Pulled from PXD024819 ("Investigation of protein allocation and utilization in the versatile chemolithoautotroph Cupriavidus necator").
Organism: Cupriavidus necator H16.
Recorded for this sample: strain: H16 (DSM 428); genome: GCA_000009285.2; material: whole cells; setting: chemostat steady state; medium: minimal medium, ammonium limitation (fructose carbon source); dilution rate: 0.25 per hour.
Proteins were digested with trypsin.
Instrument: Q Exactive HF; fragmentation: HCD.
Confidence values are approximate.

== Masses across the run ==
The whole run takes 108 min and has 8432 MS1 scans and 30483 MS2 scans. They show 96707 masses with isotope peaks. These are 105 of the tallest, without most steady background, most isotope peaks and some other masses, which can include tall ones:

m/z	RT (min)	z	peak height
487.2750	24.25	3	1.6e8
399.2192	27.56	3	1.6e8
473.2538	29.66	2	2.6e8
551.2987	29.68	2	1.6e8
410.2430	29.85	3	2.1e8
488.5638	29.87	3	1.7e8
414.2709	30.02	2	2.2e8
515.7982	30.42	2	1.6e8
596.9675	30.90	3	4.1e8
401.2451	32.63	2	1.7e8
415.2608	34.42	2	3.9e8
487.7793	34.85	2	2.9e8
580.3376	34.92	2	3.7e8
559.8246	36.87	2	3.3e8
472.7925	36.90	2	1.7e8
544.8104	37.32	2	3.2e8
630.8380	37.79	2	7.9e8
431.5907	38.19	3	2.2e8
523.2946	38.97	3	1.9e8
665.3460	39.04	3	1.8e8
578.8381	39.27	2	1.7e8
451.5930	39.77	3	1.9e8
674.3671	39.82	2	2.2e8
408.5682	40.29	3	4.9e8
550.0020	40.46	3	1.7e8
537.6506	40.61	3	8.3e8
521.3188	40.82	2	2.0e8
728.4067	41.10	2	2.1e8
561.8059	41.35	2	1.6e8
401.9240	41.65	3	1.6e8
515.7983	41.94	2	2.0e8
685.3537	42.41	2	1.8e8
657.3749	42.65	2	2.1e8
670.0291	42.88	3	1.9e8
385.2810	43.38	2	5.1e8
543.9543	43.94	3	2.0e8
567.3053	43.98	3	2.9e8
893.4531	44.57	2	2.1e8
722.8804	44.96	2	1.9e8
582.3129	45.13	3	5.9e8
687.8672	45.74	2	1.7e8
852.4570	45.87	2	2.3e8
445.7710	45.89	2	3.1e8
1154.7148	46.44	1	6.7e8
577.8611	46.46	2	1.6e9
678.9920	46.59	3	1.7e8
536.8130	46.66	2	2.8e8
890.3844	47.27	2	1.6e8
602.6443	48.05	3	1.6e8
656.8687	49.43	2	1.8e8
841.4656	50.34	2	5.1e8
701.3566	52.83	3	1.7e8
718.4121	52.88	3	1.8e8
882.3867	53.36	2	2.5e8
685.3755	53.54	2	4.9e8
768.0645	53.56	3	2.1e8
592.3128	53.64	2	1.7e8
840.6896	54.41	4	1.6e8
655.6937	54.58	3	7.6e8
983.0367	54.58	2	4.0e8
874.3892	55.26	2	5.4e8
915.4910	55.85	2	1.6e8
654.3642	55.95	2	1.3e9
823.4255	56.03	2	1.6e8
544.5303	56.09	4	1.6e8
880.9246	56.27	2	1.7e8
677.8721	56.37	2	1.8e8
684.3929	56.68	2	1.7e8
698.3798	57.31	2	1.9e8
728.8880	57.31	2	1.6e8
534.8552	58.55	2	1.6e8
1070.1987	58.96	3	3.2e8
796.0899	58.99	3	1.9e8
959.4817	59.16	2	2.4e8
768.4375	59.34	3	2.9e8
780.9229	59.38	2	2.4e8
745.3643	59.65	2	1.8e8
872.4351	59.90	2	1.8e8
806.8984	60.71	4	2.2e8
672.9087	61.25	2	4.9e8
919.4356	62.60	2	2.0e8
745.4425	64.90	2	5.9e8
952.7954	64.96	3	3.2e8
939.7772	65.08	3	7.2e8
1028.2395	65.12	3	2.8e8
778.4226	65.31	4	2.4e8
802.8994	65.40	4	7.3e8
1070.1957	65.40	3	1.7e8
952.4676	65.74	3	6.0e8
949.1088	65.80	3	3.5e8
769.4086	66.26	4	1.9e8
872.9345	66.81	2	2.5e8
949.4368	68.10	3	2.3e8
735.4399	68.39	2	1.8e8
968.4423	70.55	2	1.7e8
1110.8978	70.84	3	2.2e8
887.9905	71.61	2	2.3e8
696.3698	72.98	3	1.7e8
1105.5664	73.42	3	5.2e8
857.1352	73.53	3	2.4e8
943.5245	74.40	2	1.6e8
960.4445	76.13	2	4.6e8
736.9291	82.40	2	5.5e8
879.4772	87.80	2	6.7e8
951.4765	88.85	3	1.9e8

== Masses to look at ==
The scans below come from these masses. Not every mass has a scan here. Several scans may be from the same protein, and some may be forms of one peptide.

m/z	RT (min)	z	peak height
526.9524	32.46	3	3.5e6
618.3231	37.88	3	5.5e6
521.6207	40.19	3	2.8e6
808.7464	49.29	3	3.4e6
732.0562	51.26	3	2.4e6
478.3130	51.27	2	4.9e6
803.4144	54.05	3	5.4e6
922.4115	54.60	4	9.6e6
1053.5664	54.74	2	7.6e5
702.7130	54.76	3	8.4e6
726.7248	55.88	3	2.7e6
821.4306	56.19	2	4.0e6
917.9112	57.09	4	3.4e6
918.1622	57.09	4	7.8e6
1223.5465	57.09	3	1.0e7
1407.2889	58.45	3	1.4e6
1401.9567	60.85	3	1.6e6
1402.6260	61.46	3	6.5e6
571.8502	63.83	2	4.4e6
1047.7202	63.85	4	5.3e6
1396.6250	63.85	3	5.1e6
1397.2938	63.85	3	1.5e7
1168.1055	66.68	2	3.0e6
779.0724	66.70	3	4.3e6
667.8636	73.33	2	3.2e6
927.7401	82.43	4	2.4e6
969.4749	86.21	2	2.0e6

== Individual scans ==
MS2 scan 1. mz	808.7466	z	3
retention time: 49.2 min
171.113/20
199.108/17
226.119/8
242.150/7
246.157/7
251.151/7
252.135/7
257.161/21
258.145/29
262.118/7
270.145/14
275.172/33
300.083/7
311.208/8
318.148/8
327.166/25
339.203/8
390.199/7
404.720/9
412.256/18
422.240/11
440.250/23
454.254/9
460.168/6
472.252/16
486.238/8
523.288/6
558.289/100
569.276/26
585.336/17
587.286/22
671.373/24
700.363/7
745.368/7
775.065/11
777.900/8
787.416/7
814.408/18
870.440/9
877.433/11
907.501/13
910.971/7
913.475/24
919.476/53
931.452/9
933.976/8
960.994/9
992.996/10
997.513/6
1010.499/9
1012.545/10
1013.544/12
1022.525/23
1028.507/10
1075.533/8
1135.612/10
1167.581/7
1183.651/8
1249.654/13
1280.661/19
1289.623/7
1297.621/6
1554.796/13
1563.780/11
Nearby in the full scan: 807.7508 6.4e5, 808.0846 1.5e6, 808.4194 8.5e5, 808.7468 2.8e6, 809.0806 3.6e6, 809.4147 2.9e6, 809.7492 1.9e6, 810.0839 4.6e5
Fragment annotation: 171.113 [a2]; 199.108 [b2]; 226.119 [internal PAG]; 242.150 [a3]; 251.151 [internal HL]; 252.135 [b3-H2O]; 257.161 [y2-H2O]; 258.145 [y2-NH3]; 262.118 [internal FN]; 270.145 [b3]; 275.172 [y2]; 318.148 [internal GIM[+15.9949]]; 327.166 [b4]; 339.203 [internal PAGI]; 390.199 [y3]; 404.720 [y7²⁺]; 412.256 [a5]; 422.240 [b5-H2O]; 440.250 [b5]; 454.254 [y8²⁺]; 486.238 [internal PAGIM[+15.9949]]; 523.288 [b6-CH4SO]; 558.289 [y5]; 569.276 [b6-H2O]; 587.286 [b6]; 671.373 [y6]; 775.065 [y22³⁺]; 777.900 [y14²⁺]; 787.416 [precursor-CH4SO³⁺]; 870.440 [b9]; 877.433 [b17²⁺]; 907.501 [y8]; 910.971 [y17-NH3²⁺]; 919.476 [y17²⁺]; 933.976 [b18²⁺]; 960.994 [y18-CH4SO²⁺]; 992.996 [y18²⁺]; 1010.499 [b11-H2O]; 1022.525 [y9]; 1028.507 [b11]; 1075.533 [b21²⁺]; 1135.612 [y10]; 1249.654 [y11]; 1289.623 [b13]; 1554.796 [y14]
Match: TPAGIM[+15.9949]PSVGTFNLDVHLPADQK
Estimated confidence: 0.98
Protein: GTP cyclohydrolase FolE2 (folE2, Q0K861)

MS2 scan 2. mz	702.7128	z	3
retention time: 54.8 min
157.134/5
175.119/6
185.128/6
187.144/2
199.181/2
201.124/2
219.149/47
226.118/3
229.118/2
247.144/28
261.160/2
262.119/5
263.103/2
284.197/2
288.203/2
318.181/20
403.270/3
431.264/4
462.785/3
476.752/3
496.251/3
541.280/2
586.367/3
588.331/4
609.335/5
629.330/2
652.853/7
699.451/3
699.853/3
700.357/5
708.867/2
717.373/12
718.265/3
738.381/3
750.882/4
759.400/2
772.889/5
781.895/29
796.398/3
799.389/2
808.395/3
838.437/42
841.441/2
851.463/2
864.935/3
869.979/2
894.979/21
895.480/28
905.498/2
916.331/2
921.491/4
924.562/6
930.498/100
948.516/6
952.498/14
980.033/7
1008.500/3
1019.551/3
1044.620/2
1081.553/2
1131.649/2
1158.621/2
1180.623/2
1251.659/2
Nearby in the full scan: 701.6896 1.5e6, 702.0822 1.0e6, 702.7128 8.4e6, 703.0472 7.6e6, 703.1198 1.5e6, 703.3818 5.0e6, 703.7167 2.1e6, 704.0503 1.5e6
Fragment annotation: 157.134 [internal AL-CO]; 175.119 [y1]; 185.128 [internal AL]; 201.124 [internal LS]; 219.149 [a2]; 247.144 [b2]; 284.197 [internal VAL]; 318.181 [b3]; 403.270 [a4]; 431.264 [b4]; 496.251 [y4]; 588.331 [y10²⁺]; 609.335 [y5]; 652.853 [y11²⁺]; 708.867 [y12-NH3²⁺]; 717.373 [y12²⁺]; 738.381 [y6]; 772.889 [y13-H2O²⁺]; 781.895 [y13²⁺]; 838.437 [y14²⁺]; 851.463 [y7]; 894.979 [y15²⁺]; 895.480 [y15²⁺ isotope]; 921.491 [y16-H2O²⁺]; 930.498 [y16²⁺]; 948.516 [y8]; 980.033 [y17²⁺]; 1019.551 [y9]; 1158.621 [b10]
Match: FVALLEEERAPLELSSFR
Estimated confidence: 0.99
Protein: GTP cyclohydrolase FolE2 (folE2, Q0K861)

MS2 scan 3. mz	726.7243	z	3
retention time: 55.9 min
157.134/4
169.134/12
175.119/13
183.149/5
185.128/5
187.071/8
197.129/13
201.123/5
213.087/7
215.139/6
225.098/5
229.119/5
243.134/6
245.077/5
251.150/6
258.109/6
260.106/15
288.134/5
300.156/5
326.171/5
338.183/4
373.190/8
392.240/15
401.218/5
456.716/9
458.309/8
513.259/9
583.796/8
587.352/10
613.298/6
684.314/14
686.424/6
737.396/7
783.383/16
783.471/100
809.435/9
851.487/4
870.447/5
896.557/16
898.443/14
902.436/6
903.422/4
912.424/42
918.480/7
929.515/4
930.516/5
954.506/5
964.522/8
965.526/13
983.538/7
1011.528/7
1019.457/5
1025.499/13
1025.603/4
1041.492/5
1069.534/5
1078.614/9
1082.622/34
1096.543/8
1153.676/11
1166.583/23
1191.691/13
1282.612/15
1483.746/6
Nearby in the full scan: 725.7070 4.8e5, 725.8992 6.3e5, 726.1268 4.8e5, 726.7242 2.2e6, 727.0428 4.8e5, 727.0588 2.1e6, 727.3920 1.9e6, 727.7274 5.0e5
Fragment annotation: 157.134 [internal LA-CO]; 169.134 [internal PV-CO]; 175.119 [y1]; 185.128 [internal LA]; 187.071 [internal GE]; 197.129 [internal PV]; 201.123 [internal VE-CO]; 215.139 [internal IT]; 225.098 [b2]; 229.119 [internal VE]; 243.134 [internal EL]; 251.150 [internal HI]; 258.109 [internal AGE]; 300.156 [internal GEL]; 326.171 [internal PVE]; 338.183 [b3]; 392.240 [y7²⁺]; 456.716 [b8²⁺]; 458.309 [y4]; 513.259 [b9²⁺]; 587.352 [y5]; 684.314 [b6]; 686.424 [y6]; 783.383 [b7]; 783.471 [y7]; 896.557 [y8]; 912.424 [b8]; 1025.603 [y9]; 1082.622 [y10]; 1096.543 [b10]; 1282.612 [b12]
Match: SHITMNVELAGELPVEALVR
Estimated confidence: 0.99
Protein: GTP cyclohydrolase FolE2 (folE2, Q0K861)

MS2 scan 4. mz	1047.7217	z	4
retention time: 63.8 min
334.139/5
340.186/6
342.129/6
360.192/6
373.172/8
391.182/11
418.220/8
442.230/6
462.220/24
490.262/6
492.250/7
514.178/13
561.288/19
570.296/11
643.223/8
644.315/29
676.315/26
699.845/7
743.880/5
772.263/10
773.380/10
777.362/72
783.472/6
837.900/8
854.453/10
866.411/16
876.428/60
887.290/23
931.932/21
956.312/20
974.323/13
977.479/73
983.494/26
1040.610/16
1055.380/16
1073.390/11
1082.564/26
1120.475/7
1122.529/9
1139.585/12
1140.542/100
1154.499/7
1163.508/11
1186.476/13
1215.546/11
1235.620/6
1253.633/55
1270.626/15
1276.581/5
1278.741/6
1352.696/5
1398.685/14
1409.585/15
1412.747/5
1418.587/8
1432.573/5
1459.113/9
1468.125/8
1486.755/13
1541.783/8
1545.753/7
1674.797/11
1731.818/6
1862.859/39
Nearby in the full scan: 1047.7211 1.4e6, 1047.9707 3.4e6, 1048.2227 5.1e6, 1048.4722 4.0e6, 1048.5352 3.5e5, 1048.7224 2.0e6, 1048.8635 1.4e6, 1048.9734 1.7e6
Fragment annotation: 334.139 [internal FEG]; 340.186 [internal EPL]; 342.129 [internal PED]; 373.172 [y3-H2O]; 391.182 [y3]; 418.220 [b3]; 462.220 [y4]; 492.250 [b8²⁺]; 514.178 [internal PEDGD]; 561.288 [y5]; 570.296 [b10²⁺]; 643.223 [internal PEDGDE]; 644.315 [b5]; 676.315 [y6]; 699.845 [b12²⁺]; 773.380 [b13²⁺]; 777.362 [y7]; 837.900 [b14²⁺]; 854.453 [b7]; 866.411 [b15²⁺]; 876.428 [y8]; 931.932 [b16²⁺]; 977.479 [y9]; 983.494 [b8]; 1082.564 [b9]; 1122.529 [y10-H2O]; 1139.585 [b10]; 1140.542 [y10]; 1154.499 [y21-H2O²⁺]; 1163.508 [y21²⁺]; 1235.620 [y11-H2O]; 1253.633 [y11]; 1270.626 [b11]; 1352.696 [y12]; 1398.685 [b12]; 1409.585 [b25-H2O²⁺]; 1418.587 [b25²⁺]; 1459.113 [b26-H2O²⁺]; 1468.125 [b26²⁺]; 1545.753 [b13]; 1674.797 [b14]; 1731.818 [b15]; 1862.859 [b16]
Match: NRFPEPLEVGMQFEGMPEDGDEEDSVIYTVTDVAEDK
Estimated confidence: 0.99
Protein: peptidylprolyl isomerase (slpA, Q0KCC2)

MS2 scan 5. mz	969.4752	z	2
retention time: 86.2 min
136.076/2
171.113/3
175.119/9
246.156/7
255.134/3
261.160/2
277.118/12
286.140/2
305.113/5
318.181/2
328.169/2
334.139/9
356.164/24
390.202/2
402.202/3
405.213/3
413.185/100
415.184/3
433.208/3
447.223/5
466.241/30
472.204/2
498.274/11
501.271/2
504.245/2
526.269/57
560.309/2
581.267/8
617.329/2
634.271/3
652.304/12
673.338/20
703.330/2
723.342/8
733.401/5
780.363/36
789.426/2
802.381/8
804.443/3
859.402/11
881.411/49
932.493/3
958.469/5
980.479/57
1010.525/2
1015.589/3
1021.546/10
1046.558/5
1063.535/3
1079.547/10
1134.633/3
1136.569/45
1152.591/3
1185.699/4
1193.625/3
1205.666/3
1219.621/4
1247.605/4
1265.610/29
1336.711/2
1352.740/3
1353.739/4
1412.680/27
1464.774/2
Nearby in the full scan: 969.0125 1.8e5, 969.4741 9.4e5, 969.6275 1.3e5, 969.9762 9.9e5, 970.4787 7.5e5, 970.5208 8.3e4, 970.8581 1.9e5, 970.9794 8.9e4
Fragment annotation: 136.076 [imm Y]; 171.113 [internal LG]; 175.119 [y1]; 246.156 [y2]; 261.160 [internal LF]; 277.118 [internal FE]; 286.140 [internal EGV]; 318.181 [internal GLF]; 328.169 [a3]; 334.139 [internal FEG]; 356.164 [b3]; 390.202 [internal LFE]; 413.185 [b4]; 433.208 [internal FEGV]; 447.223 [internal GLFE]; 466.241 [y4]; 498.274 [a5]; 526.269 [b5]; 581.267 [y5]; 652.304 [y6]; 673.338 [b6]; 723.342 [y7]; 780.363 [y8]; 802.381 [b7]; 859.402 [b8]; 881.411 [y9]; 958.469 [b9]; 980.479 [y10]; 1079.547 [y11]; 1136.569 [y12]; 1247.605 [y13-H2O]; 1265.610 [y13]; 1412.680 [y14]
Match: C[+39.9949]VLGLFEGVVTGAADGYAR
Estimated confidence: 0.70
Protein: Acetolactate synthase large subunit (H16_B0589, Q0K3N8), if the peptide is right

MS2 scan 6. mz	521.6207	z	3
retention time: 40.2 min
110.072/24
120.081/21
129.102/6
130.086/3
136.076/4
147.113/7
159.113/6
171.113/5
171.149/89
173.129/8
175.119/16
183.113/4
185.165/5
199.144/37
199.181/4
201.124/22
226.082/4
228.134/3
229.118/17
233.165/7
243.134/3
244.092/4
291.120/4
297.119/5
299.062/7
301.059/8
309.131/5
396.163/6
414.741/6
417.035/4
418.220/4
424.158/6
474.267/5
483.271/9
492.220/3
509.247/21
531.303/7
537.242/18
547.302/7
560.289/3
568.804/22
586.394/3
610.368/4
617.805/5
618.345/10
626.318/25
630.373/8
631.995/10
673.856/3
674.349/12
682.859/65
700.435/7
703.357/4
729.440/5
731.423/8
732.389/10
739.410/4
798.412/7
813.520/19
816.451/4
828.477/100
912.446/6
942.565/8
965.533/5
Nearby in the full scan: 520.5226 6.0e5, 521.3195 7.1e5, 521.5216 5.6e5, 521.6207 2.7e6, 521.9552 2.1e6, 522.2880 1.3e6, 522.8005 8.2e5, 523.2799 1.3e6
Fragment annotation: 110.072 [imm H]; 171.149 [a2]; 175.119 [y1]; 199.144 [b2]; 201.124 [internal LD-CO]; 229.118 [internal LD]; 309.131 [internal GNH]; 414.741 [y8²⁺]; 424.158 [internal DGNH]; 483.271 [y9²⁺]; 547.302 [y5]; 560.289 [y11-NH3²⁺]; 568.804 [y11²⁺]; 617.805 [y12-NH3²⁺]; 618.345 [y6]; 626.318 [y12²⁺]; 673.856 [y13-H2O²⁺]; 674.349 [y13-NH3²⁺]; 682.859 [y13²⁺]; 731.423 [y7]; 732.389 [y14²⁺]; 828.477 [y8]; 965.533 [y9]
Match: VVLDGNHPLAGMALR
Estimated confidence: 0.99
Protein: peptidylprolyl isomerase (slpA, Q0KCC2)

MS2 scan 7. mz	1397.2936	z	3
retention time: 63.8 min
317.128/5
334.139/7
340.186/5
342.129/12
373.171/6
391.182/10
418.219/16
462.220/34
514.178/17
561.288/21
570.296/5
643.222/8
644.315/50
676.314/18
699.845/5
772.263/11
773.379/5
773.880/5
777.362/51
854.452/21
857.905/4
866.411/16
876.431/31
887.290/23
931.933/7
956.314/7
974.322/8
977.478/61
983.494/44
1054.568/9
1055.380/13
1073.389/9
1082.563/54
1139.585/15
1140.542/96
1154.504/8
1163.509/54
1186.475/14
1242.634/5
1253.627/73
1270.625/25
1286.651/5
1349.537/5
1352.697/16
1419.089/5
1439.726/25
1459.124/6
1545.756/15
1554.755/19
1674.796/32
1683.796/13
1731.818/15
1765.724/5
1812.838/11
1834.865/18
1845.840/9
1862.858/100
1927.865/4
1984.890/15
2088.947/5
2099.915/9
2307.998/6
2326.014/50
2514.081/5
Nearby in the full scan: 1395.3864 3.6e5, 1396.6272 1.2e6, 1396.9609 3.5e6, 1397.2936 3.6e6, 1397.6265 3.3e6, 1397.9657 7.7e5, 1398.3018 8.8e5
Fragment annotation: 317.128 [internal GMQ]; 334.139 [internal FEG]; 340.186 [internal EPL]; 342.129 [internal PED]; 373.171 [y3-H2O]; 391.182 [y3]; 418.219 [b3]; 462.220 [y4]; 514.178 [internal PEDGD]; 561.288 [y5]; 570.296 [b10²⁺]; 643.222 [internal PEDGDE]; 644.315 [b5]; 676.314 [y6]; 699.845 [b12²⁺]; 773.379 [b13²⁺]; 773.880 [b13²⁺ isotope]; 777.362 [y7]; 854.452 [b7]; 857.905 [b15-NH3²⁺]; 866.411 [b15²⁺]; 876.431 [y8]; 931.933 [b16²⁺]; 977.478 [y9]; 983.494 [b8]; 1054.568 [a9]; 1082.563 [b9]; 1139.585 [b10]; 1140.542 [y10]; 1154.504 [y21-H2O²⁺]; 1163.509 [y21²⁺]; 1242.634 [a11]; 1253.627 [y11]; 1270.625 [b11]; 1352.697 [y12]; 1439.726 [y13]; 1459.124 [b26-H2O²⁺]; 1545.756 [b13]; 1554.755 [y14]; 1674.796 [b14]; 1683.796 [y15]; 1731.818 [b15]; 1812.838 [y16]; 1834.865 [a16]; 1845.840 [b16-NH3]; 1862.858 [b16]; 1927.865 [y17]; 1984.890 [y18]; 2088.947 [b18]; 2099.915 [y19]; 2307.998 [y21-H2O]; 2326.014 [y21]; 2514.081 [y23]
Match: NRFPEPLEVGMQFEGMPEDGDEEDSVIYTVTDVAEDK via the M+2 peak
Estimated confidence: 0.99
Protein: peptidylprolyl isomerase (slpA, Q0KCC2)

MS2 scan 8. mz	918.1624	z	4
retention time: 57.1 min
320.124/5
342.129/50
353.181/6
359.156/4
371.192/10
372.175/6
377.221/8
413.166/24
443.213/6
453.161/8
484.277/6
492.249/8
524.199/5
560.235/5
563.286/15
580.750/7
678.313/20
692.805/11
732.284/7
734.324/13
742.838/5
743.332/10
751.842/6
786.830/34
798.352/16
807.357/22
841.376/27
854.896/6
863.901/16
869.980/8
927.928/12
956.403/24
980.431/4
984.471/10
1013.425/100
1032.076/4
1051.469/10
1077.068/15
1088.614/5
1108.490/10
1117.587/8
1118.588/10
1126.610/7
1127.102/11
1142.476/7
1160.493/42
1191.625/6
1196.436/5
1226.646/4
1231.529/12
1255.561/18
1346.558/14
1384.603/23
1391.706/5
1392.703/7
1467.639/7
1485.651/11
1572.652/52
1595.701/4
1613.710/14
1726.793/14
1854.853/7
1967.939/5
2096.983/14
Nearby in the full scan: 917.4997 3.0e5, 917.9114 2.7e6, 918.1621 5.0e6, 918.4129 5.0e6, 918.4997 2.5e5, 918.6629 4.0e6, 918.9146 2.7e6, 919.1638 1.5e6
Fragment annotation: 320.124 [internal FGD]; 342.129 [internal PED]; 353.181 [internal QLE-H2O]; 359.156 [internal ETQ]; 371.192 [internal QLE]; 372.175 [b3]; 377.221 [y3]; 413.166 [internal PEDA]; 443.213 [b4]; 484.277 [internal LQLE]; 492.249 [y4]; 560.235 [internal PEDAF]; 563.286 [y5]; 580.750 [y10²⁺]; 678.313 [y6]; 692.805 [b13²⁺]; 734.324 [b14-H2O²⁺]; 743.332 [b14²⁺]; 786.830 [y14²⁺]; 798.352 [b15-H2O²⁺]; 807.357 [b15²⁺]; 841.376 [y7]; 854.896 [b16-H2O²⁺]; 863.901 [b16²⁺]; 927.928 [b17²⁺]; 956.403 [y8]; 980.431 [b9]; 984.471 [b18²⁺]; 1013.425 [y9]; 1051.469 [b10]; 1108.490 [b11]; 1142.476 [y10-H2O]; 1160.493 [y10]; 1231.529 [y11]; 1255.561 [b12]; 1346.558 [y12]; 1384.603 [b13]; 1467.639 [b14-H2O]; 1485.651 [b14]; 1572.652 [y14]; 1595.701 [b15-H2O]; 1613.710 [b15]; 1726.793 [b16]; 1854.853 [b17]; 1967.939 [b18]; 2096.983 [b19]
Match: IEEALDGHDAGFETQLQLEPEDAFGDYDADMVK via the M+1 peak
Estimated confidence: 0.99
Protein: peptidylprolyl isomerase (slpA, Q0KCC2)

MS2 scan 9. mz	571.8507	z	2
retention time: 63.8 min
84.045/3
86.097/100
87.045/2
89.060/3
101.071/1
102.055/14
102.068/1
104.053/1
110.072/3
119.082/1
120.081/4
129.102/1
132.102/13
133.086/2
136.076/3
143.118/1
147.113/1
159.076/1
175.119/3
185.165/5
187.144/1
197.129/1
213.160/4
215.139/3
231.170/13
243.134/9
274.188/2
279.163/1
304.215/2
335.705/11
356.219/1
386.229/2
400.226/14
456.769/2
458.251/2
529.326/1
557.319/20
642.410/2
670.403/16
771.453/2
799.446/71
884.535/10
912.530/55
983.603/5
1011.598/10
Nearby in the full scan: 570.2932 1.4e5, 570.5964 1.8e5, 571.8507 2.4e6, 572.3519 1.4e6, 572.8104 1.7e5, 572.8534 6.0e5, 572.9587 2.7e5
Fragment annotation: 84.045 [imm E-H2O]; 86.097 [imm L/I]; 102.055 [imm E]; 120.081 [imm F]; 132.102 [y1]; 213.160 [y2-H2O]; 215.139 [internal IE-CO]; 231.170 [y2]; 243.134 [internal IE]; 279.163 [b5²⁺]; 335.705 [b6²⁺]; 356.219 [internal IEL]; 400.226 [b7²⁺]; 456.769 [b8²⁺]; 458.251 [b4]; 529.326 [a5]; 557.319 [b5]; 642.410 [a6]; 670.403 [b6]; 771.453 [a7]; 799.446 [b7]; 884.535 [a8]; 912.530 [b8]; 983.603 [a9]; 1011.598 [b9]
Match: RGPFVIELVI
Estimated confidence: 0.99
Protein: Acetolactate synthase large subunit (H16_B0589, Q0K3N8)

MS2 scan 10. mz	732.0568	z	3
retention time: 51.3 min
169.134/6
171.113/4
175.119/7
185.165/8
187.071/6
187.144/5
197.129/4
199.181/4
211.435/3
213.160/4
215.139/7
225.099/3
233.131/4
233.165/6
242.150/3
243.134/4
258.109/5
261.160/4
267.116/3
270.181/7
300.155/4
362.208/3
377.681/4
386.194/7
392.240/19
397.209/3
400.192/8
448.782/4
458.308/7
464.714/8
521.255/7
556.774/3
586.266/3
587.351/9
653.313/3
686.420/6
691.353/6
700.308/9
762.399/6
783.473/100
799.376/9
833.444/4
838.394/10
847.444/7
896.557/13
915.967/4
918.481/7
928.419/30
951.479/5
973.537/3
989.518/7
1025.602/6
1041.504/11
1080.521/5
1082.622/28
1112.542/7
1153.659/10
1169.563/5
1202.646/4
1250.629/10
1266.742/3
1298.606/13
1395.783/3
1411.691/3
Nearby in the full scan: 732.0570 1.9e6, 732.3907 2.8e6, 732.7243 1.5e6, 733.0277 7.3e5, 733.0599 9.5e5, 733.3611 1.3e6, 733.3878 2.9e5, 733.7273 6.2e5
Compared with scan 3, the neutral mass is about 16.00 Da heavier. The peaks in common include scan 3's y4, y5, y6, y7, y7²⁺, y8, y9 and y10. Shifted by that mass, divided by the ion's charge: that scan's b6 to 700.308, b7 to 799.376, b8 to 928.419, b8²⁺ to 464.714, b9²⁺ to 521.255.
Fragment annotation: 169.134 [internal PV-CO]; 175.119 [y1]; 185.165 [internal LV-CO]; 187.071 [internal GE]; 197.129 [internal PV]; 213.160 [internal LV]; 225.099 [b2]; 242.150 [internal LAG]; 243.134 [internal EL]; 258.109 [internal AGE]; 300.155 [internal GEL]; 392.240 [y7²⁺]; 397.209 [internal GELP]; 400.192 [b7²⁺]; 448.782 [y8²⁺]; 458.308 [y4]; 464.714 [b8²⁺]; 521.255 [b9²⁺]; 556.774 [b10²⁺]; 586.266 [b5]; 587.351 [y5]; 686.420 [y6]; 700.308 [b6]; 783.473 [y7]; 799.376 [b7]; 896.557 [y8]; 928.419 [b8]; 1025.602 [y9]; 1041.504 [b9]; 1082.622 [y10]; 1112.542 [b10]; 1153.659 [y11]; 1169.563 [b11]; 1266.742 [y12]; 1298.606 [b12]; 1395.783 [y13]; 1411.691 [b13]
Match: SHITM[+15.9949]NVELAGELPVEALVR
Estimated confidence: 0.99
Protein: GTP cyclohydrolase FolE2 (folE2, Q0K861)
Another precursor seems to contribute: TIFIAAGVGSFQPR/2 at m/z 732.40, with 215.139 [b2]; 362.208 [b3]; 691.353 [y6]; 847.444 [y8]; 918.481 [y9]; 989.518 [y10]

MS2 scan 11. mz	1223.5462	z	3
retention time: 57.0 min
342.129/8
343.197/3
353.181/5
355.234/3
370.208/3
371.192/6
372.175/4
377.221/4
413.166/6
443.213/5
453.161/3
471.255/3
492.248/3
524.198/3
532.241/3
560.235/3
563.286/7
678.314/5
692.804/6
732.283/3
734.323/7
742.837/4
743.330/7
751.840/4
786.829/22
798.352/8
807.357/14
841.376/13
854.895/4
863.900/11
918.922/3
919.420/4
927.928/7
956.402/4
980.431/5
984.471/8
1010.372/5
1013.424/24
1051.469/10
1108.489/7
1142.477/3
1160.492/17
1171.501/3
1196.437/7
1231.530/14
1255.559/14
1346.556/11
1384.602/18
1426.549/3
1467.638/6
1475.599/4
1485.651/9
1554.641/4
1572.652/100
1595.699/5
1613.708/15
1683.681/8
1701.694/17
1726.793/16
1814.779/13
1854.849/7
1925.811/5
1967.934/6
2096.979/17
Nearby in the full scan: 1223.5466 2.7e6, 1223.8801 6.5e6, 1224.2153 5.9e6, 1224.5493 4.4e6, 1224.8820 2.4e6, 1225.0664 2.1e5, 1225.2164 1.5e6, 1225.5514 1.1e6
Fragment annotation: 342.129 [internal PED]; 343.197 [internal TQL]; 353.181 [internal QLE-H2O]; 355.234 [internal LQL]; 370.208 [internal QLQ]; 371.192 [internal QLE]; 372.175 [b3]; 377.221 [y3]; 413.166 [internal PEDA]; 443.213 [b4]; 471.255 [internal TQLQ]; 492.248 [y4]; 560.235 [internal PEDAF]; 563.286 [y5]; 678.314 [y6]; 692.804 [b13²⁺]; 734.323 [b14-H2O²⁺]; 743.330 [b14²⁺]; 786.829 [y14²⁺]; 798.352 [b15-H2O²⁺]; 807.357 [b15²⁺]; 841.376 [y7]; 854.895 [b16-H2O²⁺]; 863.900 [b16²⁺]; 918.922 [b17-H2O²⁺]; 919.420 [b17-NH3²⁺]; 927.928 [b17²⁺]; 956.402 [y8]; 980.431 [b9]; 984.471 [b18²⁺]; 1013.424 [y9]; 1051.469 [b10]; 1108.489 [b11]; 1142.477 [y10-H2O]; 1160.492 [y10]; 1231.530 [y11]; 1255.559 [b12]; 1346.556 [y12]; 1384.602 [b13]; 1467.638 [b14-H2O]; 1475.599 [y13]; 1485.651 [b14]; 1554.641 [y14-H2O]; 1572.652 [y14]; 1595.699 [b15-H2O]; 1613.708 [b15]; 1683.681 [y15-H2O]; 1701.694 [y15]; 1726.793 [b16]; 1814.779 [y16]; 1854.849 [b17]; 1925.811 [y17-NH3]; 1967.934 [b18]; 2096.979 [b19]
Match: IEEALDGHDAGFETQLQLEPEDAFGDYDADMVK
Estimated confidence: 0.99
Protein: peptidylprolyl isomerase (slpA, Q0KCC2)

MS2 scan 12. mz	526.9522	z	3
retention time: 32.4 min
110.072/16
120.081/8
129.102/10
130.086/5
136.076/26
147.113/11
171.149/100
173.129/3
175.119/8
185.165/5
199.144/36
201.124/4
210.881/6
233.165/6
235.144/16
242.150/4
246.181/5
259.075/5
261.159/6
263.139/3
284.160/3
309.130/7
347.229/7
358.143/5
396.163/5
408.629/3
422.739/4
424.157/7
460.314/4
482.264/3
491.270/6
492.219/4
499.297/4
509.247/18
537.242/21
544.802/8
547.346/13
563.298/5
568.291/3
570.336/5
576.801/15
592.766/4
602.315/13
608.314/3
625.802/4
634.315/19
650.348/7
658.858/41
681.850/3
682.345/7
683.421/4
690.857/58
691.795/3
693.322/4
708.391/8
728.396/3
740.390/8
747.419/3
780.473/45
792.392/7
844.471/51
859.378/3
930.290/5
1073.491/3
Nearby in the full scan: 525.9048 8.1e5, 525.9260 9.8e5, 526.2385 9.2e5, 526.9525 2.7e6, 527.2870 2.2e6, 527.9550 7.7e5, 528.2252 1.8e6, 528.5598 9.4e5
Compared with scan 6, this peptide measures about 15.99 Da heavier. Shared peaks include scan 6's b2 and y1. Shifted by that mass, divided by the ion's charge: that scan's y5 to 563.298, y7 to 747.419, y8 to 844.471, y8²⁺ to 422.739, y9²⁺ to 491.270.
Fragment annotation: 110.072 [imm H]; 171.149 [a2]; 175.119 [y1]; 199.144 [b2]; 242.150 [internal LAG]; 309.130 [internal GNH]; 422.739 [y8²⁺]; 424.157 [internal DGNH]; 491.270 [y9²⁺]; 499.297 [y5-CH4SO]; 544.802 [y11-CH4SO²⁺]; 563.298 [y5]; 568.291 [y11-NH3²⁺]; 570.336 [y6-CH4SO]; 576.801 [y11²⁺]; 602.315 [y12-CH4SO²⁺]; 625.802 [y12-NH3²⁺]; 634.315 [y12²⁺]; 658.858 [y13-CH4SO²⁺]; 681.850 [y13-H2O²⁺]; 682.345 [y13-NH3²⁺]; 683.421 [y7-CH4SO]; 690.857 [y13²⁺]; 708.391 [y14-CH4SO²⁺]; 740.390 [y14²⁺]; 747.419 [y7]; 780.473 [y8-CH4SO]; 844.471 [y8]
Match: VVLDGNHPLAGM[+15.9949]ALR
Estimated confidence: 0.99
Protein: peptidylprolyl isomerase (slpA, Q0KCC2)

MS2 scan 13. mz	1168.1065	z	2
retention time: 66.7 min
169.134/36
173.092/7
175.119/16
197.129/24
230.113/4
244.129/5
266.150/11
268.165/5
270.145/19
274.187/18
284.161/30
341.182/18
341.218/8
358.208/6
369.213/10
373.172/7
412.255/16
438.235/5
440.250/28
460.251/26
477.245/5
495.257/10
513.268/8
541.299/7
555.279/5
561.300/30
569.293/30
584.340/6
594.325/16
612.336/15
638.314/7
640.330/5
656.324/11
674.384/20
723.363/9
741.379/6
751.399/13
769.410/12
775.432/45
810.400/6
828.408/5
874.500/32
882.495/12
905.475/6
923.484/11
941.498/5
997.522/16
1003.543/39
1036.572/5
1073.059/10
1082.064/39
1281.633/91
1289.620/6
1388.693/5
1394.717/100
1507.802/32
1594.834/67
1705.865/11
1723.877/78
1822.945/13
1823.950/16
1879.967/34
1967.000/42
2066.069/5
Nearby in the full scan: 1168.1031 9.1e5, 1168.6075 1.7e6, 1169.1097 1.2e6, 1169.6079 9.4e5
Fragment annotation: 169.134 [internal PV-CO]; 173.092 [b2]; 175.119 [y1]; 197.129 [internal PV]; 244.129 [internal VSG]; 266.150 [internal PVS-H2O]; 268.165 [internal APV]; 270.145 [b3]; 274.187 [y2]; 284.161 [internal PVS]; 341.182 [internal PVSG]; 341.218 [a4]; 369.213 [b4]; 373.172 [internal SGVE]; 438.235 [b5-H2O]; 440.250 [internal PVSGV]; 460.251 [y4]; 495.257 [b6-H2O]; 513.268 [b6]; 561.300 [y5]; 569.293 [internal PVSGVE]; 584.340 [a7]; 594.325 [b7-H2O]; 612.336 [b7]; 674.384 [y6]; 723.363 [b8-H2O]; 741.379 [b8]; 775.432 [y7]; 810.400 [b9-H2O]; 828.408 [b9]; 874.500 [y8]; 923.484 [b10-H2O]; 941.498 [b10]; 1003.543 [y9]; 1036.572 [b11-H2O]; 1073.059 [y20-H2O²⁺]; 1082.064 [y20²⁺]; 1281.633 [y11]; 1394.717 [y12]; 1507.802 [y13]; 1594.834 [y14]; 1705.865 [y15-H2O]; 1723.877 [y15]; 1822.945 [y16]; 1823.950 [y16 isotope]; 1879.967 [y17]; 1967.000 [y18]; 2066.069 [y19]
Match: TAPVSGVESLLDYEVTLTGEVR
Estimated confidence: 0.99
Protein: GTP cyclohydrolase FolE2 (folE2, Q0K861)

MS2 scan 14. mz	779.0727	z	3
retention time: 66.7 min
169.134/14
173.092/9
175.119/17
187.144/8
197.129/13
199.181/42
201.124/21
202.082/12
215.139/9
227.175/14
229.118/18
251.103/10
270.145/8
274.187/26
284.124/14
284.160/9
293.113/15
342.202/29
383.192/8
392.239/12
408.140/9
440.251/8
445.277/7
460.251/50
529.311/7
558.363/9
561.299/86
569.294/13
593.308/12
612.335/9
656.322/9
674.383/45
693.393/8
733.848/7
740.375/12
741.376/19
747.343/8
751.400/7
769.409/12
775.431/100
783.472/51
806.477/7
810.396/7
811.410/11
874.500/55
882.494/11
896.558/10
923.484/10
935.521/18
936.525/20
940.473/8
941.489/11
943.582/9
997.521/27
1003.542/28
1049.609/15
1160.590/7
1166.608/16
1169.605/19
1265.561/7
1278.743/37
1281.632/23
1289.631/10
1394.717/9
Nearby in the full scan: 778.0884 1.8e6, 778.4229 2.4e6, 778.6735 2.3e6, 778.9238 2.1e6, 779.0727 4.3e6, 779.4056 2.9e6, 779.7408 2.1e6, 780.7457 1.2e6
The same neutral mass as scan 13, at another charge and at about the same time. Shared peaks include scan 13's y4, y5, y6, y7, y8, y9, y11 and y12.
Fragment annotation: 169.134 [internal PV-CO]; 173.092 [b2]; 175.119 [y1]; 187.144 [internal TL-CO]; 197.129 [internal PV]; 199.181 [internal LL-CO]; 201.124 [internal SL]; 215.139 [internal TL]; 227.175 [internal LL]; 229.118 [internal VE]; 270.145 [b3]; 274.187 [y2]; 284.160 [internal PVS]; 293.113 [internal YE]; 342.202 [internal LLD]; 408.140 [internal DYE]; 440.251 [internal PVSGV]; 460.251 [y4]; 561.299 [y5]; 569.294 [internal PVSGVE]; 612.335 [b7]; 674.383 [y6]; 741.376 [b8]; 775.431 [y7]; 810.396 [b9-H2O]; 874.500 [y8]; 923.484 [b10-H2O]; 941.489 [b10]; 1003.542 [y9]; 1166.608 [y10]; 1169.605 [b12]; 1281.632 [y11]; 1394.717 [y12]
Match: TAPVSGVESLLDYEVTLTGEVR
Estimated confidence: 0.99
Protein: GTP cyclohydrolase FolE2 (folE2, Q0K861)

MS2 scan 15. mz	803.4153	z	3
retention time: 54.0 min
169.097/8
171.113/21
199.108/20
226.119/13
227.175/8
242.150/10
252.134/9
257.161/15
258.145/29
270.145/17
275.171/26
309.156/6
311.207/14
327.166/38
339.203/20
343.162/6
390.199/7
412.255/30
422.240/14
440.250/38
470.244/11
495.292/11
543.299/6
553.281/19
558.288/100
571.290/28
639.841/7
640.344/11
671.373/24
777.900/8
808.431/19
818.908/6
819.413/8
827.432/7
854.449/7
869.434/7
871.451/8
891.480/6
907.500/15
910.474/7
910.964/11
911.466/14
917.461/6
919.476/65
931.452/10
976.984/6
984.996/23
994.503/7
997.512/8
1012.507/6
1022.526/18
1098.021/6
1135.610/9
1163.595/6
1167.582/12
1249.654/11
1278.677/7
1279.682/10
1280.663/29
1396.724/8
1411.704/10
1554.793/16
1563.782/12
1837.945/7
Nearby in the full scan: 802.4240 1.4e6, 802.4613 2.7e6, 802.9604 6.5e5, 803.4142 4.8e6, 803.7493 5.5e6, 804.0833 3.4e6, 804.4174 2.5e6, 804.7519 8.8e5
Relative to scan 1, this peptide measures about 15.99 Da lighter. Recurring here: that scan's y6, y8, y9, y10, y11, y14, y14²⁺ and y17²⁺. Shifted by that mass, divided by the ion's charge: scan 1's b6 to 571.290, b9 to 854.449, b11 to 1012.507, b17²⁺ to 869.434, y18²⁺ to 984.996.
Fragment annotation: 169.097 [internal PA]; 171.113 [a2]; 199.108 [b2]; 226.119 [internal PAG]; 242.150 [a3]; 252.134 [b3-H2O]; 257.161 [y2-H2O]; 258.145 [y2-NH3]; 270.145 [b3]; 275.171 [y2]; 309.156 [b4-H2O]; 327.166 [b4]; 339.203 [internal PAGI]; 343.162 [internal NLD]; 390.199 [y3]; 412.255 [a5]; 422.240 [b5-H2O]; 440.250 [b5]; 470.244 [internal PAGIM]; 543.299 [a6]; 553.281 [b6-H2O]; 558.288 [y5]; 571.290 [b6]; 671.373 [y6]; 777.900 [y14²⁺]; 808.431 [y7]; 827.432 [y15²⁺]; 854.449 [b9]; 869.434 [b17²⁺]; 907.500 [y8]; 910.474 [y17-H2O²⁺]; 910.964 [y17-NH3²⁺]; 911.466 [b10]; 917.461 [b18-NH3²⁺]; 919.476 [y17²⁺]; 984.996 [y18²⁺]; 994.503 [b11-H2O]; 1012.507 [b11]; 1022.526 [y9]; 1135.610 [y10]; 1249.654 [y11]; 1396.724 [y12]; 1554.793 [y14]; 1837.945 [y17]
Match: TPAGIMPSVGTFNLDVHLPADQK
Estimated confidence: 0.99
Protein: GTP cyclohydrolase FolE2 (folE2, Q0K861)

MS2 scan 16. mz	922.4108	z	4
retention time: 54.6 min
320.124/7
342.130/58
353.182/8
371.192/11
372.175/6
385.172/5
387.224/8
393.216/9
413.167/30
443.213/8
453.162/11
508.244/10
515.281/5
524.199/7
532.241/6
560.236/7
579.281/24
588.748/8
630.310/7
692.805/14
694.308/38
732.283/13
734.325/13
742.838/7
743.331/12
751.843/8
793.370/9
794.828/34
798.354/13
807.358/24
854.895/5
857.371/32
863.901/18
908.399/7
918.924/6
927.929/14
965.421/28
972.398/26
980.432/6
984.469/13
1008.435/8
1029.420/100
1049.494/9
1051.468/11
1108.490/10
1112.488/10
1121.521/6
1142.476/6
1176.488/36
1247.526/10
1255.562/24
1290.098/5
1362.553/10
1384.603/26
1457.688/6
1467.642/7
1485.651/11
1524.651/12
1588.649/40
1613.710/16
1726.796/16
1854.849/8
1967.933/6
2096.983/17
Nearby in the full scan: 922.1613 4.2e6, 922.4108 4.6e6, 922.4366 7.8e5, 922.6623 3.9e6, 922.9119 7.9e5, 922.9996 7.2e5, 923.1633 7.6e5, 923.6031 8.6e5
Fragment annotation: 320.124 [internal FGD]; 342.130 [internal PED]; 353.182 [internal QLE-H2O]; 371.192 [internal QLE]; 372.175 [b3]; 393.216 [y3]; 413.167 [internal PEDA]; 443.213 [b4]; 508.244 [y4]; 515.281 [y5-CH4SO]; 560.236 [internal PEDAF]; 579.281 [y5]; 588.748 [y10²⁺]; 630.310 [y6-CH4SO]; 692.805 [b13²⁺]; 694.308 [y6]; 734.325 [b14-H2O²⁺]; 743.331 [b14²⁺]; 793.370 [y7-CH4SO]; 794.828 [y14²⁺]; 798.354 [b15-H2O²⁺]; 807.358 [b15²⁺]; 854.895 [b16-H2O²⁺]; 857.371 [y7]; 863.901 [b16²⁺]; 908.399 [y8-CH4SO]; 918.924 [b17-H2O²⁺]; 927.929 [b17²⁺]; 965.421 [y9-CH4SO]; 972.398 [y8]; 980.432 [b9]; 984.469 [b18²⁺]; 1029.420 [y9]; 1051.468 [b10]; 1108.490 [b11]; 1112.488 [y10-CH4SO]; 1176.488 [y10]; 1247.526 [y11]; 1255.562 [b12]; 1362.553 [y12]; 1384.603 [b13]; 1467.642 [b14-H2O]; 1485.651 [b14]; 1524.651 [y14-CH4SO]; 1588.649 [y14]; 1613.710 [b15]; 1726.796 [b16]; 1854.849 [b17]; 1967.933 [b18]; 2096.983 [b19]
Match: IEEALDGHDAGFETQLQLEPEDAFGDYDADM[+15.9949]VK via the M+2 peak
Estimated confidence: 0.99
Protein: peptidylprolyl isomerase (slpA, Q0KCC2)

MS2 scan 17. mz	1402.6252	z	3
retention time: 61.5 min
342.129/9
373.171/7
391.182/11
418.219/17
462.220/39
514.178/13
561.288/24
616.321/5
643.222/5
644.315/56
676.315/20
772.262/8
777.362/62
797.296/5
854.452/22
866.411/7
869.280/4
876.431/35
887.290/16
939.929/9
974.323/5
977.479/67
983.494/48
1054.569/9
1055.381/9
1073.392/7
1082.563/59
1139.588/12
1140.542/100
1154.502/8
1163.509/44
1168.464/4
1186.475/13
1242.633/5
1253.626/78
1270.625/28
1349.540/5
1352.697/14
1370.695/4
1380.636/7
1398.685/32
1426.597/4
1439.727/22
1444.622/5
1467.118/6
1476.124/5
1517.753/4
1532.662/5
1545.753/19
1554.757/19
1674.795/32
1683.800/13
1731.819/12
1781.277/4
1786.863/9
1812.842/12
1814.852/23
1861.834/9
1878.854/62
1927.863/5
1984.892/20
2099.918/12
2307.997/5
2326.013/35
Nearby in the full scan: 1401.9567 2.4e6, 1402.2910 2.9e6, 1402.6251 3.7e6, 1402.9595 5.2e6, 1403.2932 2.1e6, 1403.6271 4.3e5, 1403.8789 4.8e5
Fragment annotation: 342.129 [internal PED]; 373.171 [y3-H2O]; 391.182 [y3]; 418.219 [b3]; 462.220 [y4]; 514.178 [internal PEDGD]; 561.288 [y5]; 616.321 [a5]; 643.222 [internal PEDGDE]; 644.315 [b5]; 676.315 [y6]; 777.362 [y7]; 854.452 [b7]; 866.411 [b15²⁺]; 876.431 [y8]; 939.929 [b16²⁺]; 977.479 [y9]; 983.494 [b8]; 1054.569 [a9]; 1082.563 [b9]; 1139.588 [b10]; 1140.542 [y10]; 1154.502 [y21-H2O²⁺]; 1163.509 [y21²⁺]; 1242.633 [a11]; 1253.626 [y11]; 1270.625 [b11]; 1352.697 [y12]; 1370.695 [a12]; 1398.685 [b12]; 1426.597 [b25²⁺]; 1439.727 [y13]; 1467.118 [b26-H2O²⁺]; 1476.124 [b26²⁺]; 1517.753 [a13]; 1532.662 [b27²⁺]; 1545.753 [b13]; 1554.757 [y14]; 1674.795 [b14]; 1683.800 [y15]; 1731.819 [b15]; 1812.842 [y16]; 1814.852 [b16-CH4SO]; 1861.834 [b16-NH3]; 1878.854 [b16]; 1927.863 [y17]; 1984.892 [y18]; 2099.918 [y19]; 2307.997 [y21-H2O]; 2326.013 [y21]
Match: NRFPEPLEVGMQFEGM[+15.9949]PEDGDEEDSVIYTVTDVAEDK via the M+2 peak
Estimated confidence: 0.99
Protein: peptidylprolyl isomerase (slpA, Q0KCC2)

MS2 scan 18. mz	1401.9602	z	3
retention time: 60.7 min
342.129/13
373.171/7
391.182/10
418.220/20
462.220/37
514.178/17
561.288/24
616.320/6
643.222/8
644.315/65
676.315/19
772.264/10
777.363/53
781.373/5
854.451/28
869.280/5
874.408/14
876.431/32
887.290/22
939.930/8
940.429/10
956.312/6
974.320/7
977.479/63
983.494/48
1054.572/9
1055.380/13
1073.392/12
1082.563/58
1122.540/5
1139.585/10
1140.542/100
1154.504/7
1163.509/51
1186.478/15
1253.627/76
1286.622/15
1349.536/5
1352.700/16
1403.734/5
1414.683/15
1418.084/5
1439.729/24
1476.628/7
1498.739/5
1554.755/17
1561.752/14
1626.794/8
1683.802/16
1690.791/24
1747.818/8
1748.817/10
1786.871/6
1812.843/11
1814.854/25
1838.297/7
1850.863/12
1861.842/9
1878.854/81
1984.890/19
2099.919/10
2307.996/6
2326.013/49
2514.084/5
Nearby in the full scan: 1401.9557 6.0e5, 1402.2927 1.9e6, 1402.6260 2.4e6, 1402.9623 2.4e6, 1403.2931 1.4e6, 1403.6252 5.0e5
Compared with scan 4, the neutral mass is about 16.00 Da heavier. Recurring here: scan 4's y6, y7, y8, y9, y10, y11, y12 and y21²⁺. Shifted by that mass, divided by the ion's charge: that scan's b11 to 1286.622, b12 to 1414.683, b13 to 1561.752, b13²⁺ to 781.373, b14 to 1690.791.
Fragment annotation: 342.129 [internal PED]; 373.171 [y3-H2O]; 391.182 [y3]; 418.220 [b3]; 462.220 [y4]; 514.178 [internal PEDGD]; 561.288 [y5]; 616.320 [a5]; 643.222 [internal PEDGDE]; 644.315 [b5]; 676.315 [y6]; 777.363 [y7]; 781.373 [b13²⁺]; 854.451 [b7]; 874.408 [b15²⁺]; 876.431 [y8]; 939.930 [b16²⁺]; 940.429 [b16²⁺ isotope]; 977.479 [y9]; 983.494 [b8]; 1054.572 [a9]; 1082.563 [b9]; 1139.585 [b10]; 1140.542 [y10]; 1154.504 [y21-H2O²⁺]; 1163.509 [y21²⁺]; 1253.627 [y11]; 1286.622 [b11]; 1352.700 [y12]; 1414.683 [b12]; 1418.084 [b25-NH3²⁺]; 1439.729 [y13]; 1554.755 [y14]; 1561.752 [b13]; 1626.794 [b14-CH4SO]; 1683.802 [y15]; 1690.791 [b14]; 1747.818 [b15]; 1748.817 [b15 isotope]; 1812.843 [y16]; 1814.854 [b16-CH4SO]; 1850.863 [a16]; 1861.842 [b16-NH3]; 1878.854 [b16]; 1984.890 [y18]; 2099.919 [y19]; 2307.996 [y21-H2O]; 2326.013 [y21]; 2514.084 [y23]
Match: NRFPEPLEVGM[+15.9949]QFEGMPEDGDEEDSVIYTVTDVAEDK
Estimated confidence: 0.99
Protein: peptidylprolyl isomerase (slpA, Q0KCC2)

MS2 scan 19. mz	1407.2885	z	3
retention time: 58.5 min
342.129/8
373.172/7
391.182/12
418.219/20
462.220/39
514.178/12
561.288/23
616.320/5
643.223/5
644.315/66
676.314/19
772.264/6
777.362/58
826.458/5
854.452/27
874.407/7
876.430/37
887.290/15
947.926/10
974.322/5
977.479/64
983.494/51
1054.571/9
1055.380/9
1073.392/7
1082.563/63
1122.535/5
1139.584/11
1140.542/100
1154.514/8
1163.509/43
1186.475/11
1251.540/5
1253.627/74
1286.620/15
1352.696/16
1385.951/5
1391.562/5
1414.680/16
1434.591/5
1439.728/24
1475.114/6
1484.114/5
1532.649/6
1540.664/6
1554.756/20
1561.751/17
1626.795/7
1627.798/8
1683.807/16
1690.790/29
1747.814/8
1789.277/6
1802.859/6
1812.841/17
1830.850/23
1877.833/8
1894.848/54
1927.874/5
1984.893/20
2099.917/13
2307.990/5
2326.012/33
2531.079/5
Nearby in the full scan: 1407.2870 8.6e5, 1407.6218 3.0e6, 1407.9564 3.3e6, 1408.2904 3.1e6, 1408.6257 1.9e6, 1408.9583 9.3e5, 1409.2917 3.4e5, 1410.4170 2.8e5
Against scan 18, the neutral mass is about 15.98 Da heavier. The peaks in common include scan 18's y13, y14, y15, y16, y18, y19, y21 and y21²⁺. Moved by the same mass, divided by the ion's charge: that scan's b16 to 1894.848, b16²⁺ to 947.926.
Fragment annotation: 342.129 [internal PED]; 373.172 [y3-H2O]; 391.182 [y3]; 418.219 [b3]; 462.220 [y4]; 514.178 [internal PEDGD]; 561.288 [y5]; 616.320 [a5]; 643.223 [internal PEDGDE]; 644.315 [b5]; 676.314 [y6]; 777.362 [y7]; 826.458 [a7]; 854.452 [b7]; 874.407 [b15²⁺]; 876.430 [y8]; 947.926 [b16²⁺]; 977.479 [y9]; 983.494 [b8]; 1054.571 [a9]; 1082.563 [b9]; 1139.584 [b10]; 1140.542 [y10]; 1154.514 [y21-H2O²⁺]; 1163.509 [y21²⁺]; 1253.627 [y11]; 1286.620 [b11]; 1352.696 [y12]; 1385.951 [precursor-CH4SO³⁺]; 1414.680 [b12]; 1434.591 [b25²⁺]; 1439.728 [y13]; 1475.114 [b26-H2O²⁺]; 1484.114 [b26²⁺]; 1540.664 [b27²⁺]; 1554.756 [y14]; 1561.751 [b13]; 1626.795 [b14-CH4SO]; 1627.798 [b14-CH4SO isotope]; 1683.807 [y15]; 1690.790 [b14]; 1747.814 [b15]; 1812.841 [y16]; 1830.850 [b16-CH4SO]; 1877.833 [b16-NH3]; 1894.848 [b16]; 1927.874 [y17]; 1984.893 [y18]; 2099.917 [y19]; 2307.990 [y21-H2O]; 2326.012 [y21]
Match: NRFPEPLEVGM[+15.9949]QFEGM[+15.9949]PEDGDEEDSVIYTVTDVAEDK
Estimated confidence: 0.99
Protein: peptidylprolyl isomerase (slpA, Q0KCC2)

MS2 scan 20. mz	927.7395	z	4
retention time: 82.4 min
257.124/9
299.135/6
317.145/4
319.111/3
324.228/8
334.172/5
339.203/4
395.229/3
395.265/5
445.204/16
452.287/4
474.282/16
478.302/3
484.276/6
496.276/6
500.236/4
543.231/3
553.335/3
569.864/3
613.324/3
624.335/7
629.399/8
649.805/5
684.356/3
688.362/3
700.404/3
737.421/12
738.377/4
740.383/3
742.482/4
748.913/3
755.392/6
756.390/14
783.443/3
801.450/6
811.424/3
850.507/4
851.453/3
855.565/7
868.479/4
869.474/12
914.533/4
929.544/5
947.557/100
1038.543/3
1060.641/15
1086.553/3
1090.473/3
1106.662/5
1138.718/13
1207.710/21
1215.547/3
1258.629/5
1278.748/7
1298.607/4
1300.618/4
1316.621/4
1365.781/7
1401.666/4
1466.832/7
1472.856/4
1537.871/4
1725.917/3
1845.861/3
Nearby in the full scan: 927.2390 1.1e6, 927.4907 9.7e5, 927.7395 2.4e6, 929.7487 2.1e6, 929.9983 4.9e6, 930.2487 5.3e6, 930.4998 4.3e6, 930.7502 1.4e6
Fragment annotation: nothing assigned
Match: unassigned

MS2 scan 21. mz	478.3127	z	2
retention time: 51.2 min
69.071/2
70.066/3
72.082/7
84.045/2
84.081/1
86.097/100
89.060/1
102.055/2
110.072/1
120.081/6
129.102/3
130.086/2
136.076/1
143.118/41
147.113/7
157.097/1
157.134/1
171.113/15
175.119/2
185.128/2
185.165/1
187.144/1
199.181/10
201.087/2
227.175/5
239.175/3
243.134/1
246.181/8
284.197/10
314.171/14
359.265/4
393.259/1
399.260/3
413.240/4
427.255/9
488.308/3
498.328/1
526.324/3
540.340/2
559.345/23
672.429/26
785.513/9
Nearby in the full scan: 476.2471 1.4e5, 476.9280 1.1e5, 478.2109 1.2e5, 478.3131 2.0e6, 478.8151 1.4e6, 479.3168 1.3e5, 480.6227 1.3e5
Fragment annotation: 72.082 [imm V]; 84.045 [imm E-H2O]; 84.081 [imm K-NH3]; 86.097 [imm L/I]; 102.055 [imm E]; 129.102 [y1-H2O]; 130.086 [y1-NH3]; 143.118 [internal LG-CO]; 147.113 [y1]; 157.134 [a2]; 171.113 [internal LG]; 185.128 [b2]; 199.181 [internal LI-CO]; 201.087 [internal AE]; 227.175 [internal LI]; 243.134 [internal EL]; 246.181 [y2]; 284.197 [internal LGL]; 314.171 [b3]; 359.265 [y3]; 399.260 [a4]; 413.240 [internal ELGL]; 427.255 [b4]
Match: LAELGLIVK
Estimated confidence: 0.98
Protein: Probable extra-cytoplasmic solute receptor (H16_A3191, Q0K6V5)

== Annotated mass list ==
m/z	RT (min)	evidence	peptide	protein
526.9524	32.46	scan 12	VVLDGNHPLAGM[+15.9949]ALR	slpA
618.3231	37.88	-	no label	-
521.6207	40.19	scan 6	VVLDGNHPLAGMALR	slpA
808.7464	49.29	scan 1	TPAGIM[+15.9949]PSVGTFNLDVHLPADQK	folE2
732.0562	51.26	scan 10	SHITM[+15.9949]NVELAGELPVEALVR	folE2
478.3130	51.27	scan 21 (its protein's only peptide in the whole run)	LAELGLIVK	Probable extra-cytoplasmic solute receptor (Q0K6V5) (rests on one peptide)
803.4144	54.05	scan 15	TPAGIMPSVGTFNLDVHLPADQK	folE2
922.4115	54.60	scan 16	IEEALDGHDAGFETQLQLEPEDAFGDYDADM[+15.9949]VK via the M+2 peak	slpA
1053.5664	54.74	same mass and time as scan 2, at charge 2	FVALLEEERAPLELSSFR	folE2
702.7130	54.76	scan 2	FVALLEEERAPLELSSFR	folE2
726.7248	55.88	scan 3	SHITMNVELAGELPVEALVR	folE2
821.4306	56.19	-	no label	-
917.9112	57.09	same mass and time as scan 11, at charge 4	IEEALDGHDAGFETQLQLEPEDAFGDYDADMVK	slpA
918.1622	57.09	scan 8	IEEALDGHDAGFETQLQLEPEDAFGDYDADMVK via the M+1 peak	slpA
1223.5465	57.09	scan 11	IEEALDGHDAGFETQLQLEPEDAFGDYDADMVK	slpA
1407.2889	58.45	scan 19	NRFPEPLEVGM[+15.9949]QFEGM[+15.9949]PEDGDEEDSVIYTVTDVAEDK	slpA
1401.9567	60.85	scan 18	NRFPEPLEVGM[+15.9949]QFEGMPEDGDEEDSVIYTVTDVAEDK	slpA
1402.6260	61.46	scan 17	NRFPEPLEVGMQFEGM[+15.9949]PEDGDEEDSVIYTVTDVAEDK via the M+2 peak	slpA
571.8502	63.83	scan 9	RGPFVIELVI	Acetolactate synthase large subunit (Q0K3N8)
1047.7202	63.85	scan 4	NRFPEPLEVGMQFEGMPEDGDEEDSVIYTVTDVAEDK	slpA
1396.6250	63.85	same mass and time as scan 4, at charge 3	NRFPEPLEVGMQFEGMPEDGDEEDSVIYTVTDVAEDK	slpA
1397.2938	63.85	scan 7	NRFPEPLEVGMQFEGMPEDGDEEDSVIYTVTDVAEDK via the M+2 peak	slpA
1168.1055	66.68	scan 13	TAPVSGVESLLDYEVTLTGEVR	folE2
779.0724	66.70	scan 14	TAPVSGVESLLDYEVTLTGEVR	folE2
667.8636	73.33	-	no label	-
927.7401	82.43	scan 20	no label	-
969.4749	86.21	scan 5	C[+39.9949]VLGLFEGVVTGAADGYAR (uncertain)	Acetolactate synthase large subunit (Q0K3N8), if the peptide is right

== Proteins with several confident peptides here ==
- Scans 1, 2, 3, 10, 13, 14 and 15: 4 peptides of GTP cyclohydrolase FolE2 (folE2, Q0K861). These scans cover residues 40-62, 69-86, 114-135 and 169-188 of its 267 residues.
- Scans 4, 6, 7, 8, 11, 12, 16, 17, 18 and 19: 3 peptides of peptidylprolyl isomerase (slpA, Q0KCC2). These scans cover residues 53-85 and 90-141 of its 184 residues.